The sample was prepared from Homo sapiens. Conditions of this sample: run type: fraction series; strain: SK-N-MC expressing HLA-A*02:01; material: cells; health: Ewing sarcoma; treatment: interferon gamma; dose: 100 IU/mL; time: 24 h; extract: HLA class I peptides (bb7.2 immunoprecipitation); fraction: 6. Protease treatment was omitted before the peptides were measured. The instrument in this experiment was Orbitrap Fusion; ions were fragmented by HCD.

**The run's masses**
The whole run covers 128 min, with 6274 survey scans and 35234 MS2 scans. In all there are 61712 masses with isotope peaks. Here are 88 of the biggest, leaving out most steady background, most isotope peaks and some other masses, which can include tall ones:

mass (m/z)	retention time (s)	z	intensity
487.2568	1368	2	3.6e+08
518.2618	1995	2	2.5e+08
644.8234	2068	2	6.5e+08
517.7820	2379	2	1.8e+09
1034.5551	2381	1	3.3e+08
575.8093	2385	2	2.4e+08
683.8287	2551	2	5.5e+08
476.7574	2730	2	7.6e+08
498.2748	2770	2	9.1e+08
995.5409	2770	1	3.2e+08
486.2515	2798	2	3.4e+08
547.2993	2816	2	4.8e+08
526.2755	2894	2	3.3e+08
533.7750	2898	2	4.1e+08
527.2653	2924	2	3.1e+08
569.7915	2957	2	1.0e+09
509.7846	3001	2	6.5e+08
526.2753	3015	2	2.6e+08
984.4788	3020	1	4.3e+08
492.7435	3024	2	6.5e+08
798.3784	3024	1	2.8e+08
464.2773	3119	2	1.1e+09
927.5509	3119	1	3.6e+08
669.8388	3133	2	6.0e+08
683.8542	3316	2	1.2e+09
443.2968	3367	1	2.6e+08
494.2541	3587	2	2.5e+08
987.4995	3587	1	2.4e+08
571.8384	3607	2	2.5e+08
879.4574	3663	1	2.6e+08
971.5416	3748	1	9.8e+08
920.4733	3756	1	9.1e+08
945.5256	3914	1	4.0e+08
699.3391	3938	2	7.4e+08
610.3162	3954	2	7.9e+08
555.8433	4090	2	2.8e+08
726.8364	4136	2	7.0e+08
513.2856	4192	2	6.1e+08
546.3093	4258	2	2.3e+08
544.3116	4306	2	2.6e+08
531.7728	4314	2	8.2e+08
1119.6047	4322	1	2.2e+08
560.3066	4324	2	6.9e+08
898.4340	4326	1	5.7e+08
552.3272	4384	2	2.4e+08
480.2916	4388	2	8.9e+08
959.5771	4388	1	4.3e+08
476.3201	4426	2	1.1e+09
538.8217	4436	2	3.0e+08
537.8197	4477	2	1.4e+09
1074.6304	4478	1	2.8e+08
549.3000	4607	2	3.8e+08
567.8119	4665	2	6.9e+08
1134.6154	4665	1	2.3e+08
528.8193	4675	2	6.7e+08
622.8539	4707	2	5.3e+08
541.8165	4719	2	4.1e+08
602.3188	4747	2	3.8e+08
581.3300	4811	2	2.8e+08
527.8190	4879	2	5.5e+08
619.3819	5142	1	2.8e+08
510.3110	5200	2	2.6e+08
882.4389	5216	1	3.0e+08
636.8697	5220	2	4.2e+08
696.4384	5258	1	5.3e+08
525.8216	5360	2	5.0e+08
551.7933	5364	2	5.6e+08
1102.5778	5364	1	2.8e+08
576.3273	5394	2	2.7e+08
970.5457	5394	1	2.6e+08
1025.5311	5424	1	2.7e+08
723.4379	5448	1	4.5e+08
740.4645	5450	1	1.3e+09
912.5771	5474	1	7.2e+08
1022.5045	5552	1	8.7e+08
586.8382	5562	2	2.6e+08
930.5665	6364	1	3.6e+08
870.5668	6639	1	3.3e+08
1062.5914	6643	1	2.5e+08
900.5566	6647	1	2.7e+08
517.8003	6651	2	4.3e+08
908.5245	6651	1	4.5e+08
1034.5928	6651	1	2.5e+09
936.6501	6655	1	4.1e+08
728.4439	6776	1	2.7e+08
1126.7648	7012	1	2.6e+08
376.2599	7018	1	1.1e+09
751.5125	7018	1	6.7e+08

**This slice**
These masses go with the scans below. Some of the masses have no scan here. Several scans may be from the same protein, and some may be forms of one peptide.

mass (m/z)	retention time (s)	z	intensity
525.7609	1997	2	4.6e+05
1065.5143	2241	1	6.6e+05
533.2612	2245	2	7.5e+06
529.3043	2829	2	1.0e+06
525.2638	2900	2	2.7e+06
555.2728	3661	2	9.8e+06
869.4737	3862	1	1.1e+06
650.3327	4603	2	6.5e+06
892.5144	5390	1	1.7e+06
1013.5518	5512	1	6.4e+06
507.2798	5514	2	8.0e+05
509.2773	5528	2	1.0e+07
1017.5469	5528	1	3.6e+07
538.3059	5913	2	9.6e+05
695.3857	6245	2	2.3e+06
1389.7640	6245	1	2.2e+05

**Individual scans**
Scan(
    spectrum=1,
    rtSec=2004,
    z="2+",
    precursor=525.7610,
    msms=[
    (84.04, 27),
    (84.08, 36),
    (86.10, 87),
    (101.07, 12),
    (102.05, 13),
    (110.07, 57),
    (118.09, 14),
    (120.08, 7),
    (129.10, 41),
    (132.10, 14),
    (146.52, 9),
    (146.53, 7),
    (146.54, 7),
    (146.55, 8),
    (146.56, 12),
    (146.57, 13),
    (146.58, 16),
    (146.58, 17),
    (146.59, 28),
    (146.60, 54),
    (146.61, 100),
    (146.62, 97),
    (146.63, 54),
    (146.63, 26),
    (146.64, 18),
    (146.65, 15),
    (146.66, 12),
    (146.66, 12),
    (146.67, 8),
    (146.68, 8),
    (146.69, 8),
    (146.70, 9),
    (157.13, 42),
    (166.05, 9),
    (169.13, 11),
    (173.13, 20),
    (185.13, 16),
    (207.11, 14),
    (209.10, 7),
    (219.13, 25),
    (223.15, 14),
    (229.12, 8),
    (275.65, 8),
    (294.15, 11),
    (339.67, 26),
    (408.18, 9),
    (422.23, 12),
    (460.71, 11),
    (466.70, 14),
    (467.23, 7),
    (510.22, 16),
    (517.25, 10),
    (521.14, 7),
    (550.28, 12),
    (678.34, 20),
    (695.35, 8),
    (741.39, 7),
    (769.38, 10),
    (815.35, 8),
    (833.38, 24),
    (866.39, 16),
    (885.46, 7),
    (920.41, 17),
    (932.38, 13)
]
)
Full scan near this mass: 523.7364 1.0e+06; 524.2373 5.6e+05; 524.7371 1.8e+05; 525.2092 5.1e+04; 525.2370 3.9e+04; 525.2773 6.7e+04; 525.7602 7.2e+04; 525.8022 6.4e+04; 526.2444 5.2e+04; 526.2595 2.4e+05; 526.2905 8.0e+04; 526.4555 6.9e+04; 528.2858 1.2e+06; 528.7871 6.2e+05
Interpretation: ALDQLSEKM[Oxidation] (95%)
From: Centromere protein F (CENPF, P49454)
Assigned peaks: 166.05 -> y1; 294.15 -> y2; 510.22 -> y4; 866.39 -> y7; 185.13 -> b2; 885.46 -> b8; 157.13 -> a2; 84.04 -> E-H2O immonium; 84.08 -> K-NH3 immonium; 86.10 -> L/I immonium; 101.07 -> Q immonium; 102.05 -> E immonium

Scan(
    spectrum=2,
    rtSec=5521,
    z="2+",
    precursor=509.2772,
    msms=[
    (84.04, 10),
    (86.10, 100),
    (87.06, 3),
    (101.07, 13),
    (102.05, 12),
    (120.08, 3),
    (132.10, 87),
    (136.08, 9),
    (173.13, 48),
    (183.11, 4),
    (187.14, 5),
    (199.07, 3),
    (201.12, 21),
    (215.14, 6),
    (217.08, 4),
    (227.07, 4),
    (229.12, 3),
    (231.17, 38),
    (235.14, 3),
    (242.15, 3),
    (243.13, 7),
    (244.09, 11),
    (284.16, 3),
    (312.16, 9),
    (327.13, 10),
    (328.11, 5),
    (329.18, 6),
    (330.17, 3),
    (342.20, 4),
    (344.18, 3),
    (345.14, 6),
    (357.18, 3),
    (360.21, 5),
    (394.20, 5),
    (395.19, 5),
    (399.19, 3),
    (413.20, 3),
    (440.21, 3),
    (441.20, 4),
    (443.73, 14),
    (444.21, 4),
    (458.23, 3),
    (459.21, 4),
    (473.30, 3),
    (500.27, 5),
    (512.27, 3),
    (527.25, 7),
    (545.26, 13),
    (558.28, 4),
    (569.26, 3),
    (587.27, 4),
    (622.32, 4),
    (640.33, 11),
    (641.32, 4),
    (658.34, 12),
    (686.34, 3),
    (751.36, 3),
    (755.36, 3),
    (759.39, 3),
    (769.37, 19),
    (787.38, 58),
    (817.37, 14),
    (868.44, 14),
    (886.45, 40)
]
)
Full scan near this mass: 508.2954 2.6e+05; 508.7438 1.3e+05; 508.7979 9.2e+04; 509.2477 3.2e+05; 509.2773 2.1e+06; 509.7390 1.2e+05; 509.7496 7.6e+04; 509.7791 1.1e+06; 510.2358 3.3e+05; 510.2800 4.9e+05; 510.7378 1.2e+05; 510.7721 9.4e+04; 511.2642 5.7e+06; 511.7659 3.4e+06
Interpretation: SLQDTLEVL (98%)
From: Centromere protein F (CENPF, P49454)
Assigned peaks: 132.10 -> y1; 231.17 -> y2; 360.21 -> y3; 473.30 -> y4; 201.12 -> b2; 329.18 -> b3; 444.21 -> b4; 545.26 -> b5; 658.34 -> b6; 787.38 -> b7; 886.45 -> b8; 342.20 -> y3-H2O; 183.11 -> b2-H2O; 312.16 -> b3-NH3; 527.25 -> b5-H2O; 640.33 -> b6-H2O; 769.37 -> b7-H2O; 868.44 -> b8-H2O; 173.13 -> a2; 759.39 -> a7; 500.27 -> parent-H2O^2; 187.14 -> int TL-CO; 199.07 -> int DT-H2O; 215.14 -> int TL; 217.08 -> int DT; 229.12 -> int EV; 242.15 -> int LQ; 243.13 -> int LE; 244.09 -> int QD; 327.13 -> int QDT-H2O; 330.17 -> int DTL; 344.18 -> int TLE; 345.14 -> int QDT; 357.18 -> int LQD; 458.23 -> int LQDT; 459.21 -> int DTLE; 84.04 -> E-H2O immonium; 86.10 -> L/I immonium; 101.07 -> Q immonium; 102.05 -> E immonium

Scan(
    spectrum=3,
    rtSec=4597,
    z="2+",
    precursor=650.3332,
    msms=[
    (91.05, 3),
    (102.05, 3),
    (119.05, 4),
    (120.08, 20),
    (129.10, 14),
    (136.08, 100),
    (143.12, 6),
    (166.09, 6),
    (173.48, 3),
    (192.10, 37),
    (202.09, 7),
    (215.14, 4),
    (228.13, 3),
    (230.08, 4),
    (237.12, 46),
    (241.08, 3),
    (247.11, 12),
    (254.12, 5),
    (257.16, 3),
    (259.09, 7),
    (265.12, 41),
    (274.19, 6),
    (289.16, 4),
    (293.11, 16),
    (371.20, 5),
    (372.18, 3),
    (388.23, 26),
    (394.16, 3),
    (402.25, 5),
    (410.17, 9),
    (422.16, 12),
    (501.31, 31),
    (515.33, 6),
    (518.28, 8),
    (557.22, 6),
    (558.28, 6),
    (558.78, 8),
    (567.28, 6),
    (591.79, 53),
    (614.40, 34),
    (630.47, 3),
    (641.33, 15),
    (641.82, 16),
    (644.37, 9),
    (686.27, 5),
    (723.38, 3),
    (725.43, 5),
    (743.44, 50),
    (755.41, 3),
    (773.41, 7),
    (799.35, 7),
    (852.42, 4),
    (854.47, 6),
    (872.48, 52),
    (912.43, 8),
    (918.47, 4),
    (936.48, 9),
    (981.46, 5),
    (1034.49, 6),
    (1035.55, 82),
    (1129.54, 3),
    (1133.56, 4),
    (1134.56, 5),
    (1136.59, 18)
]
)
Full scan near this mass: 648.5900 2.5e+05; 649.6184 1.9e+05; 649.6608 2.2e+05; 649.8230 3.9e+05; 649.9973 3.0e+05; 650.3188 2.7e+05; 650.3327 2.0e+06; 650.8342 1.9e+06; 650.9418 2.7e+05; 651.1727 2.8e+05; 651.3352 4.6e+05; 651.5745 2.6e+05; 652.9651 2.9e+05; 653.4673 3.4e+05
Interpretation: YTYEELLNRV (99%)
From: Eukaryotic translation initiation factor 2 subunit 2 (EIF2S2, P20042)
Assigned peaks: 274.19 -> y2; 388.23 -> y3; 501.31 -> y4; 614.40 -> y5; 743.44 -> y6; 872.48 -> y7; 1035.55 -> y8; 518.28 -> y8^2; 1136.59 -> y9; 265.12 -> b2; 557.22 -> b4; 686.27 -> b5; 799.35 -> b6; 912.43 -> b7; 591.79 -> b9^2; 257.16 -> y2-NH3; 371.20 -> y3-NH3; 725.43 -> y6-H2O; 854.47 -> y7-H2O; 247.11 -> b2-H2O; 410.17 -> b3-H2O; 237.12 -> a2; 641.33 -> parent-H2O^2; 641.82 -> parent-NH3^2; 228.13 -> int LN; 241.08 -> int EE-H2O; 259.09 -> int EE; 293.11 -> int YE; 372.18 -> int EEL; 394.16 -> int TYE; 422.16 -> int YEE; 102.05 -> E immonium; 136.08 -> Y immonium

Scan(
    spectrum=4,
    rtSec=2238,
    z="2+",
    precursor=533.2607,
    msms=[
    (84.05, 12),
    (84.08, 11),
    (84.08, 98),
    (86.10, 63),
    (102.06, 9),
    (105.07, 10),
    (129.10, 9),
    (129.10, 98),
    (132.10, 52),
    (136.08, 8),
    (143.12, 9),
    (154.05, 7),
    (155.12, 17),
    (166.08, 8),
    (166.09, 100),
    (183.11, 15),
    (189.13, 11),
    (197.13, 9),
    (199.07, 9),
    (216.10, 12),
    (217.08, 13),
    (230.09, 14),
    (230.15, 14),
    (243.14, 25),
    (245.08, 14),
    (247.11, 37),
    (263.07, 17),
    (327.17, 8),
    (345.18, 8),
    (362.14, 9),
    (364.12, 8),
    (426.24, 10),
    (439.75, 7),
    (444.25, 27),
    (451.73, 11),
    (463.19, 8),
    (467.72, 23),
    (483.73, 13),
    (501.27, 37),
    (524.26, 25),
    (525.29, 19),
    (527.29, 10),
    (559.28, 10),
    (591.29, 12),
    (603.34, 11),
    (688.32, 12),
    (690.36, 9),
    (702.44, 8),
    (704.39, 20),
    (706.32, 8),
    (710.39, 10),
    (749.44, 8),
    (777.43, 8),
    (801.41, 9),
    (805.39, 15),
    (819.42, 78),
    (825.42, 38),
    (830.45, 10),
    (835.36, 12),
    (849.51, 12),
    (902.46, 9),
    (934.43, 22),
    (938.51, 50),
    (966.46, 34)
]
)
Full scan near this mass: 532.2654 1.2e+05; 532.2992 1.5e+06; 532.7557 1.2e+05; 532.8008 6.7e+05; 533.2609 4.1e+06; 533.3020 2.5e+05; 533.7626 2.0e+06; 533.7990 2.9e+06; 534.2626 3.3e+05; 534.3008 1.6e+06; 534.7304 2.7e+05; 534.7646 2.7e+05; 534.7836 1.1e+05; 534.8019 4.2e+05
Interpretation: VM[Oxidation]DTKVDEL (99%)
From: Centromere protein F (CENPF, P49454)
Assigned peaks: 132.10 -> y1; 603.34 -> y5; 704.39 -> y6; 819.42 -> y7; 966.46 -> y8; 483.73 -> y8^2; 247.11 -> b2; 362.14 -> b3; 463.19 -> b4; 591.29 -> b5; 690.36 -> b6; 805.39 -> b7; 934.43 -> b8; 467.72 -> b8^2; 243.14 -> y2-H2O; 801.41 -> y7-H2O; 902.46 -> y8-CH4SO; 451.73 -> y8-CH4SO^2; 183.11 -> b2-CH4SO; 527.29 -> b5-CH4SO; 501.27 -> parent-CH4SO^2; 524.26 -> parent-H2O^2; 327.17 -> int DTK-H2O; 345.18 -> int DTK; 364.12 -> int M[Oxidation]DT; 444.25 -> int DTKV; 84.05 -> E-H2O immonium; 84.08 -> K-NH3 immonium; 86.10 -> L/I immonium; 102.06 -> E immonium

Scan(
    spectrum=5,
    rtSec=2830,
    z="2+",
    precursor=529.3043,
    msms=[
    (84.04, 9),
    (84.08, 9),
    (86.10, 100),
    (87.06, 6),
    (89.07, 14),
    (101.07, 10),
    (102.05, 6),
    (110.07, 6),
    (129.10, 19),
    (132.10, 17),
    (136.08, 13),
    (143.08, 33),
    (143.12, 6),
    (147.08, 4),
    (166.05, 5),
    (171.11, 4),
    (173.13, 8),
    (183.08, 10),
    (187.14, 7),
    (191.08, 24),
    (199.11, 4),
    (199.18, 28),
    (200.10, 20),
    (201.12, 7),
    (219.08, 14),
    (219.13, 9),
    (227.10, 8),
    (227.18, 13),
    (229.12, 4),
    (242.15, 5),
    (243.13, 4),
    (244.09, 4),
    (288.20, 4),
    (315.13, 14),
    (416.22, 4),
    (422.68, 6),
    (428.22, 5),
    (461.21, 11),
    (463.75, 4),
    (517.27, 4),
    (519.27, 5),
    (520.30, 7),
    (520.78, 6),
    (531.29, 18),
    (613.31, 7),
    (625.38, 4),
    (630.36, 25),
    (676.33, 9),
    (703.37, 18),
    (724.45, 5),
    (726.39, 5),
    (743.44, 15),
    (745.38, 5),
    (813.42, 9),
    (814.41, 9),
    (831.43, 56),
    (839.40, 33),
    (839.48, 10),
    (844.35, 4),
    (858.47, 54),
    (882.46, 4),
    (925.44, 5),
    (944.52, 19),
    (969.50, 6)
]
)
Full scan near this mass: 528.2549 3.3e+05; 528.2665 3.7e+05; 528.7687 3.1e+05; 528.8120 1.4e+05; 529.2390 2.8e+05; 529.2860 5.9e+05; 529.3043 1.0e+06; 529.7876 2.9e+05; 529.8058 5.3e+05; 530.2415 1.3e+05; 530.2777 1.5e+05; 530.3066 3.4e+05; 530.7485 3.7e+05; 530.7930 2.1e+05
Interpretation: ILQNRVDSL (99%)
From: Centromere protein F (CENPF, P49454)
Assigned peaks: 132.10 -> y1; 219.13 -> y2; 703.37 -> y6; 831.43 -> y7; 416.22 -> y7^2; 944.52 -> y8; 227.18 -> b2; 625.38 -> b5; 724.45 -> b6; 839.48 -> b7; 463.75 -> b8^2; 201.12 -> y2-H2O; 813.42 -> y7-H2O; 814.41 -> y7-NH3; 199.18 -> a2; 520.30 -> parent-H2O^2; 84.04 -> Q-NH3 immonium; 86.10 -> L/I immonium; 87.06 -> N immonium; 101.07 -> Q immonium

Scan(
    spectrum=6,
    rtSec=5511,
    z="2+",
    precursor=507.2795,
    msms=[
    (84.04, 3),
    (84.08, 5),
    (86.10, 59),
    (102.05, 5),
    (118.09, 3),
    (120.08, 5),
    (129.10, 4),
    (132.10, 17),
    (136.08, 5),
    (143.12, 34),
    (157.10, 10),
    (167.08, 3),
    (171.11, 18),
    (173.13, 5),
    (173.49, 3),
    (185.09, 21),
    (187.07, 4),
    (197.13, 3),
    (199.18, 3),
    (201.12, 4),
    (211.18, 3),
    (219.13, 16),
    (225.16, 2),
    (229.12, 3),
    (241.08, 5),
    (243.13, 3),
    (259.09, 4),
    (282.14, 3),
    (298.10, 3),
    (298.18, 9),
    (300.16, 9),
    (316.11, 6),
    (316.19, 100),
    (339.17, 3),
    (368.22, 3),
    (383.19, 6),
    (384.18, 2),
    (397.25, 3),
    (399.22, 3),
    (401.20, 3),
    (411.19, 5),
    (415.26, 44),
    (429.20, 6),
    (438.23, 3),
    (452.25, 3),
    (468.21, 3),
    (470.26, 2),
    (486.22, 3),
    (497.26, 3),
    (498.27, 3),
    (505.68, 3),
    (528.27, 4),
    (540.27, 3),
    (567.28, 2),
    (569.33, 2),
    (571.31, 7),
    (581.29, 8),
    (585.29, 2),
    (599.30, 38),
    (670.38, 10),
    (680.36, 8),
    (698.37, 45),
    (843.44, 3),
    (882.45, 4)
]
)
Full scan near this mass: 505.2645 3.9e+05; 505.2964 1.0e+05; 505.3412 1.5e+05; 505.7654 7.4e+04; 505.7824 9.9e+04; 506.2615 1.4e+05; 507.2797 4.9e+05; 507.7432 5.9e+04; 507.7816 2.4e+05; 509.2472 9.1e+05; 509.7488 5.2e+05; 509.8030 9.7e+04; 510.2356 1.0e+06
Interpretation: GLEEGLVPSL (99%)
From: Centromere protein F (CENPF, P49454)
Assigned peaks: 132.10 -> y1; 219.13 -> y2; 316.19 -> y3; 415.26 -> y4; 843.44 -> y8; 171.11 -> b2; 300.16 -> b3; 429.20 -> b4; 486.22 -> b5; 599.30 -> b6; 698.37 -> b7; 882.45 -> b9; 201.12 -> y2-H2O; 298.18 -> y3-H2O; 397.25 -> y4-H2O; 282.14 -> b3-H2O; 411.19 -> b4-H2O; 468.21 -> b5-H2O; 581.29 -> b6-H2O; 680.36 -> b7-H2O; 143.12 -> a2; 401.20 -> a4; 571.31 -> a6; 670.38 -> a7; 498.27 -> parent-H2O^2; 157.10 -> int PS-CO; 167.08 -> int PS-H2O; 185.09 -> int PS; 187.07 -> int EG; 197.13 -> int VP; 241.08 -> int EE-H2O; 243.13 -> int LE; 259.09 -> int EE; 298.10 -> int EEG-H2O; 316.11 -> int EEG; 399.22 -> int EGLV; 84.04 -> E-H2O immonium; 86.10 -> L/I immonium; 102.05 -> E immonium

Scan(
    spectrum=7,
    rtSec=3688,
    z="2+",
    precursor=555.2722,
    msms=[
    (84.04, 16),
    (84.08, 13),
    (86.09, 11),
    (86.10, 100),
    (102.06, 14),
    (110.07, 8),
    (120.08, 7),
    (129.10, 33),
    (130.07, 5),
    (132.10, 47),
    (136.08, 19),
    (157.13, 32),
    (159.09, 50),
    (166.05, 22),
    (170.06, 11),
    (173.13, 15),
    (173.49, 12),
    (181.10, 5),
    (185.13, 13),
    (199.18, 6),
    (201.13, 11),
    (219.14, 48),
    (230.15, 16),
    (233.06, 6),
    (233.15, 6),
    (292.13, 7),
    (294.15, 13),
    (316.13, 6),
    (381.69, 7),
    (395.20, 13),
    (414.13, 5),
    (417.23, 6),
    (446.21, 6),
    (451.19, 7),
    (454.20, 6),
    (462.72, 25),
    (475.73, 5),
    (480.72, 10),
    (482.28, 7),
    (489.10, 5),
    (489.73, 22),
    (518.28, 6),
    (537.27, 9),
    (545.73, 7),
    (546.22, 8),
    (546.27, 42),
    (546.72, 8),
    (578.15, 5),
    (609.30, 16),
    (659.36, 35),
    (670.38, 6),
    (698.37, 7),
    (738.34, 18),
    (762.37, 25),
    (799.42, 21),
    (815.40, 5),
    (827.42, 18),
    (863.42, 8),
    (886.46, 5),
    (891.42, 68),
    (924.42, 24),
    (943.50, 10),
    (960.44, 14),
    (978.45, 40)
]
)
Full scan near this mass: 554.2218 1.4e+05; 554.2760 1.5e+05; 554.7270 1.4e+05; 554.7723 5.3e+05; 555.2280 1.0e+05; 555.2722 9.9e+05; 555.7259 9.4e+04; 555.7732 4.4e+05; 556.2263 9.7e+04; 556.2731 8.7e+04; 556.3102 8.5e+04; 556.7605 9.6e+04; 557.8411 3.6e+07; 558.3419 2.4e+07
Interpretation: RLM[Oxidation]EICESL (99%)
From: Centromere protein F (CENPF, P49454)
Assigned peaks: 132.10 -> y1; 219.14 -> y2; 451.19 -> y4; 417.23 -> b3; 546.27 -> b4; 659.36 -> b5; 762.37 -> b6; 381.69 -> b6^2; 891.42 -> b7; 446.21 -> b7^2; 978.45 -> b8; 489.73 -> b8^2; 201.13 -> y2-H2O; 482.28 -> b4-CH4SO; 698.37 -> b6-CH4SO; 827.42 -> b7-CH4SO; 960.44 -> b8-H2O; 480.72 -> b8-H2O^2; 518.28 -> a4; 863.42 -> a7; 233.06 -> int CE; 84.04 -> E-H2O immonium; 86.10 -> L/I immonium; 102.06 -> E immonium
Probable second peptide in the scan: ALWEDVTKM[Oxidation] (2+, m/z 554.77): 166.05 -> y1; 185.13 -> b2; 294.15 -> y2; 395.20 -> y3; 609.30 -> y5; 738.34 -> y6; 815.40 -> b7; 924.42 -> y7; 943.50 -> b8

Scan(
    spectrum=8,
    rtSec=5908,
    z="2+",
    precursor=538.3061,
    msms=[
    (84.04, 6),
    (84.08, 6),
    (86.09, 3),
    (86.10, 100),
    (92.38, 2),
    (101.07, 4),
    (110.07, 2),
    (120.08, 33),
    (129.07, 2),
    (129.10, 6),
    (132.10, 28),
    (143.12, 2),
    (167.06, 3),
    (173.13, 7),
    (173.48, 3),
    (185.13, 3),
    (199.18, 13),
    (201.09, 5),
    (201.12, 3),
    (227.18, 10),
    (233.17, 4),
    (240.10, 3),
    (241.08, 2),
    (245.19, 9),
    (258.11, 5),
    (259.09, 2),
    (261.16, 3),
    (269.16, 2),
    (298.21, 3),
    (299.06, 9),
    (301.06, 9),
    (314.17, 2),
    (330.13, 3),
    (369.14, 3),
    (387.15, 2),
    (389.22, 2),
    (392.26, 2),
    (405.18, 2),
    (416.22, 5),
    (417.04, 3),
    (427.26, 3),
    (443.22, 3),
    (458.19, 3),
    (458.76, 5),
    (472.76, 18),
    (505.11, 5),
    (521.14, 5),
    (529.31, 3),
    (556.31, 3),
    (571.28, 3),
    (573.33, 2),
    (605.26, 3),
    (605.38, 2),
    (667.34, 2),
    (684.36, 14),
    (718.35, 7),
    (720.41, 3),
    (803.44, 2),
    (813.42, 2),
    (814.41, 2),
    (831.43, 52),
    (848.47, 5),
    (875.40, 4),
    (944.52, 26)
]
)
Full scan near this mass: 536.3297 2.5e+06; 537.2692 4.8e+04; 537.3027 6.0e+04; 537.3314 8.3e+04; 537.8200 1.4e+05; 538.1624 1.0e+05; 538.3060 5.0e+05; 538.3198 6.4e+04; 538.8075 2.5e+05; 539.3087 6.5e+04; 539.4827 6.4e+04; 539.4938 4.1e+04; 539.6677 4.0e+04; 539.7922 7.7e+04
Interpretation: ILAEEQFIL (99%)
From: Dynactin subunit 3 (DCTN3, O75935)
Assigned peaks: 132.10 -> y1; 245.19 -> y2; 392.26 -> y3; 227.18 -> b2; 298.21 -> b3; 427.26 -> b4; 556.31 -> b5; 684.36 -> b6; 831.43 -> b7; 944.52 -> b8; 667.34 -> b6-NH3; 813.42 -> b7-H2O; 814.41 -> b7-NH3; 199.18 -> a2; 803.44 -> a7; 529.31 -> parent-H2O^2; 185.13 -> int LA; 201.09 -> int AE; 233.17 -> int FI-CO; 240.10 -> int EQ-H2O; 241.08 -> int EE-H2O; 258.11 -> int EQ; 259.09 -> int EE; 261.16 -> int FI; 314.17 -> int LAE; 330.13 -> int AEE; 369.14 -> int EEQ-H2O; 387.15 -> int EEQ; 389.22 -> int QFI; 405.18 -> int EQF; 443.22 -> int LAEE; 458.19 -> int AEEQ; 84.04 -> E-H2O immonium; 86.10 -> L/I immonium; 101.07 -> Q immonium; 120.08 -> F immonium

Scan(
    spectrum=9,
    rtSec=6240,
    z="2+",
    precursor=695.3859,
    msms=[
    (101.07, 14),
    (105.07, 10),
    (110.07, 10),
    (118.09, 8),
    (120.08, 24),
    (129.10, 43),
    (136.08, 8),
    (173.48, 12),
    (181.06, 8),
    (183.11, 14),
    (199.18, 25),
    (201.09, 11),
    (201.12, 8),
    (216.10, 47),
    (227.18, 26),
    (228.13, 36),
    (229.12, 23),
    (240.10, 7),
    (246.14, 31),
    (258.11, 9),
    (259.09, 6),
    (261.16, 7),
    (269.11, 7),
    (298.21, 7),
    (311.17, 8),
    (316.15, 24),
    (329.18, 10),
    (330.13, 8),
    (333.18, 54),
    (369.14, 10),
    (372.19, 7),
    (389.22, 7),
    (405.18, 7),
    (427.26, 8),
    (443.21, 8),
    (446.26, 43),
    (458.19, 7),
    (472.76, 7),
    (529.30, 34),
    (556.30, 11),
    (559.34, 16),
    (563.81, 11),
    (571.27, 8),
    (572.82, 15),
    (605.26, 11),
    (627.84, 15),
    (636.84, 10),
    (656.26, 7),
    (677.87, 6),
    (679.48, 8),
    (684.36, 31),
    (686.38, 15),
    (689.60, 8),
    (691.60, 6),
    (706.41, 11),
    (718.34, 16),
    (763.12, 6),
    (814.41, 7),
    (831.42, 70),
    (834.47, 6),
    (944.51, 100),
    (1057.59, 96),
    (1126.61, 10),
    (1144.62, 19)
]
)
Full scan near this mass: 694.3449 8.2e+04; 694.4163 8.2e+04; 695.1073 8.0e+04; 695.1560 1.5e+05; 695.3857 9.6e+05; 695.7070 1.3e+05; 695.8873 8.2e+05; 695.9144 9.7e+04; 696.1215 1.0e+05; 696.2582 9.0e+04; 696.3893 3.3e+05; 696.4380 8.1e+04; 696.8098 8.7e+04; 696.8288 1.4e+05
Against scan 8, this peptide measures about 314.16 Da heavier. Recurring here: that scan's b2, b3, b4, b5, b6, b7 and b8. Moved by the same mass: that scan's y1 to 446.26 (y4 here), y2 to 559.34 (y5 here), y3 to 706.41 (y6 here).
Interpretation: ILAEEQFILSQV (99%)
From: Dynactin subunit 3 (DCTN3, O75935)
Assigned peaks: 118.09 -> y1; 246.14 -> y2; 333.18 -> y3; 446.26 -> y4; 559.34 -> y5; 706.41 -> y6; 834.47 -> y7; 227.18 -> b2; 298.21 -> b3; 427.26 -> b4; 556.30 -> b5; 684.36 -> b6; 831.42 -> b7; 944.51 -> b8; 1057.59 -> b9; 1144.62 -> b10; 228.13 -> y2-H2O; 229.12 -> y2-NH3; 316.15 -> y3-NH3; 1126.61 -> b10-H2O; 199.18 -> a2; 686.38 -> parent-H2O^2; 183.11 -> int LS-H2O; 201.09 -> int AE; 201.12 -> int LS; 216.10 -> int SQ; 240.10 -> int EQ-H2O; 258.11 -> int EQ; 259.09 -> int EE; 261.16 -> int FI; 311.17 -> int LSQ-H2O; 329.18 -> int LSQ; 330.13 -> int AEE; 389.22 -> int QFI; 405.18 -> int EQF; 443.21 -> int LAEE; 458.19 -> int AEEQ; 101.07 -> Q immonium; 120.08 -> F immonium

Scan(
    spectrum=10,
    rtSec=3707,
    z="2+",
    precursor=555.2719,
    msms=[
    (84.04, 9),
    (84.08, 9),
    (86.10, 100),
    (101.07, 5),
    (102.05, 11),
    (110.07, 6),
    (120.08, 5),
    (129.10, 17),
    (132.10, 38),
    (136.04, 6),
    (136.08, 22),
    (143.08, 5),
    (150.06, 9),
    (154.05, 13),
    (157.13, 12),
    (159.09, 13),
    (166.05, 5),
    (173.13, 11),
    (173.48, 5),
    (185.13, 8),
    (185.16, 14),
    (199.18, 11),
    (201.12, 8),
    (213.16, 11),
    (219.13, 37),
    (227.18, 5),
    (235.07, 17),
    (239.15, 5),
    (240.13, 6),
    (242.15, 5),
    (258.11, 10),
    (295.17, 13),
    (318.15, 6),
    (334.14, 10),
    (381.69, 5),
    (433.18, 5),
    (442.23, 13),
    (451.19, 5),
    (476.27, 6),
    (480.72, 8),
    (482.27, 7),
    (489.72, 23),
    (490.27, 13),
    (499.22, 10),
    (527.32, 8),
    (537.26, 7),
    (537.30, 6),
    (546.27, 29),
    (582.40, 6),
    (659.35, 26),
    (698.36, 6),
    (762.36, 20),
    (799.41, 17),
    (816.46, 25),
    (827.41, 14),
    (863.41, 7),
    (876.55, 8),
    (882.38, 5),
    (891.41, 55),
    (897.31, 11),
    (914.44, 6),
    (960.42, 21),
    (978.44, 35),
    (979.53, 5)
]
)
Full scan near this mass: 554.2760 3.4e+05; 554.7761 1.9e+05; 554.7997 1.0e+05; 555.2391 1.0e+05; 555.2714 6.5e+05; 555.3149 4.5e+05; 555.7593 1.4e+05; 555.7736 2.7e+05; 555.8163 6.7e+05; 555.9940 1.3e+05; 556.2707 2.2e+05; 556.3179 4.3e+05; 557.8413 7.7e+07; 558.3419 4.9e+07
Same precursor as scan 7 and at about the same time. Recurring here: that scan's b6, b6^2, b7, b8, b8^2, y1, y2 and y4.
Interpretation: RLM[Oxidation]EICESL (99%)
From: Centromere protein F (CENPF, P49454)
Assigned peaks: 132.10 -> y1; 219.13 -> y2; 451.19 -> y4; 546.27 -> b4; 659.35 -> b5; 762.36 -> b6; 381.69 -> b6^2; 891.41 -> b7; 978.44 -> b8; 489.72 -> b8^2; 201.12 -> y2-H2O; 433.18 -> y4-H2O; 482.27 -> b4-CH4SO; 698.36 -> b6-CH4SO; 827.41 -> b7-CH4SO; 914.44 -> b8-CH4SO; 960.42 -> b8-H2O; 480.72 -> b8-H2O^2; 863.41 -> a7; 84.04 -> E-H2O immonium; 86.10 -> L/I immonium; 102.05 -> E immonium
Probable second peptide in the scan: SM[Oxidation]VIQKIYL (2+, m/z 555.82): 235.07 -> b2; 295.17 -> y2; 334.14 -> b3; 816.46 -> b7; 876.55 -> y7; 979.53 -> b8

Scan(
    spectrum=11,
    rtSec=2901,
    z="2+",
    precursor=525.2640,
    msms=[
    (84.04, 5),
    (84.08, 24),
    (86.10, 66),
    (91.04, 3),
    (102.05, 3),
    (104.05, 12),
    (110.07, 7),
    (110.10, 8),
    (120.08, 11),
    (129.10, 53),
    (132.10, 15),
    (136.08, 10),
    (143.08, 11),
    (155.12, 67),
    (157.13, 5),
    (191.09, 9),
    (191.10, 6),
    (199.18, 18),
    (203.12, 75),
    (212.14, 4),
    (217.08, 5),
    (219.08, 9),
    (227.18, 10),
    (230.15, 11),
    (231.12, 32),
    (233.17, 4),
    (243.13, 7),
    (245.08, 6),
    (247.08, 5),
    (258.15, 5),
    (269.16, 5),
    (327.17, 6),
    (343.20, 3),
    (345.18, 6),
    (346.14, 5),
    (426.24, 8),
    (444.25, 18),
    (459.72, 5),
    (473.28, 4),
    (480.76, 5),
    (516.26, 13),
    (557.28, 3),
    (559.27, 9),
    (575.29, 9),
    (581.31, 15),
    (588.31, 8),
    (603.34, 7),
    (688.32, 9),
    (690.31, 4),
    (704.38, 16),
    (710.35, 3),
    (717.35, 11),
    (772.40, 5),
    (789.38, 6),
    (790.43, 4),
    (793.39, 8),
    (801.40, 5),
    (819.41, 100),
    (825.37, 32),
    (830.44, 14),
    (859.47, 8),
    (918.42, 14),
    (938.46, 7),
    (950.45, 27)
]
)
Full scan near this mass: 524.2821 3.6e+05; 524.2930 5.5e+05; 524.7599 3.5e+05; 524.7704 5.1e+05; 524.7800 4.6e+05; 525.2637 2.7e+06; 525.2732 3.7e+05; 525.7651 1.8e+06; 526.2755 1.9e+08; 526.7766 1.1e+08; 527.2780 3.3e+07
Relative to scan 4, the neutral mass is about 15.99 Da lighter. Recurring here: scan 4's y1, y5, y6 and y7. Moved by the same mass: scan 4's b2 to 231.12, b3 to 346.14, b5 to 575.29, b7 to 789.38, b8 to 918.42.
Interpretation: VMDTKVDEL (99%)
From: Centromere protein F (CENPF, P49454)
Assigned peaks: 132.10 -> y1; 603.34 -> y5; 704.38 -> y6; 819.41 -> y7; 950.45 -> y8; 231.12 -> b2; 346.14 -> b3; 575.29 -> b5; 789.38 -> b7; 918.42 -> b8; 459.72 -> b8^2; 243.13 -> y2-H2O; 801.40 -> y7-H2O; 557.28 -> b5-H2O; 203.12 -> a2; 516.26 -> parent-H2O^2; 212.14 -> int TK-H2O; 217.08 -> int DT; 230.15 -> int TK; 245.08 -> int DE; 247.08 -> int MD; 327.17 -> int DTK-H2O; 343.20 -> int KVD; 345.18 -> int DTK; 444.25 -> int DTKV; 84.04 -> E-H2O immonium; 84.08 -> K-NH3 immonium; 86.10 -> L/I immonium; 102.05 -> E immonium; 104.05 -> M immonium
Probable second peptide in the scan: SMLEDVQRA (2+, m/z 524.76): 219.08 -> b2; 473.28 -> y4; 588.31 -> y5; 717.35 -> y6; 830.44 -> y7

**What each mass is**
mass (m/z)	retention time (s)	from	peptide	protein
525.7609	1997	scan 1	ALDQLSEKM[Oxidation]	CENPF
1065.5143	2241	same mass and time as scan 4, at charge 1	VM[Oxidation]DTKVDEL	CENPF
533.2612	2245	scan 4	VM[Oxidation]DTKVDEL	CENPF
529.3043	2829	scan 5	ILQNRVDSL	CENPF
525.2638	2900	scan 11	VMDTKVDEL	CENPF
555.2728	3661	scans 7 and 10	RLM[Oxidation]EICESL	CENPF
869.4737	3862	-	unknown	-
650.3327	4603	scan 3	YTYEELLNRV	EIF2S2
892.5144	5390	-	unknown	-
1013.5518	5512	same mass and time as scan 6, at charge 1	GLEEGLVPSL	CENPF
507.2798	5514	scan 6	GLEEGLVPSL	CENPF
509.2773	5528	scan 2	SLQDTLEVL	CENPF
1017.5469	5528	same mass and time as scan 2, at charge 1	SLQDTLEVL	CENPF
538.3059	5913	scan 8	ILAEEQFIL	DCTN3
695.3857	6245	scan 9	ILAEEQFILSQV	DCTN3
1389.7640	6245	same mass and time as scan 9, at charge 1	ILAEEQFILSQV	DCTN3

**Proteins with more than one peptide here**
- Scans 1, 2, 4, 5, 6, 7, 10 and 11: 6 peptides of Centromere protein F (CENPF, P49454). These scans cover residues 71-79, 827-835, 1467-1476, 1976-1984, 2578-2586 and 2831-2839 of its 3114 residues.
- Scans 8 and 9: 2 peptides of Dynactin subunit 3 (DCTN3, O75935). These scans cover residues 87-98 of its 186 residues.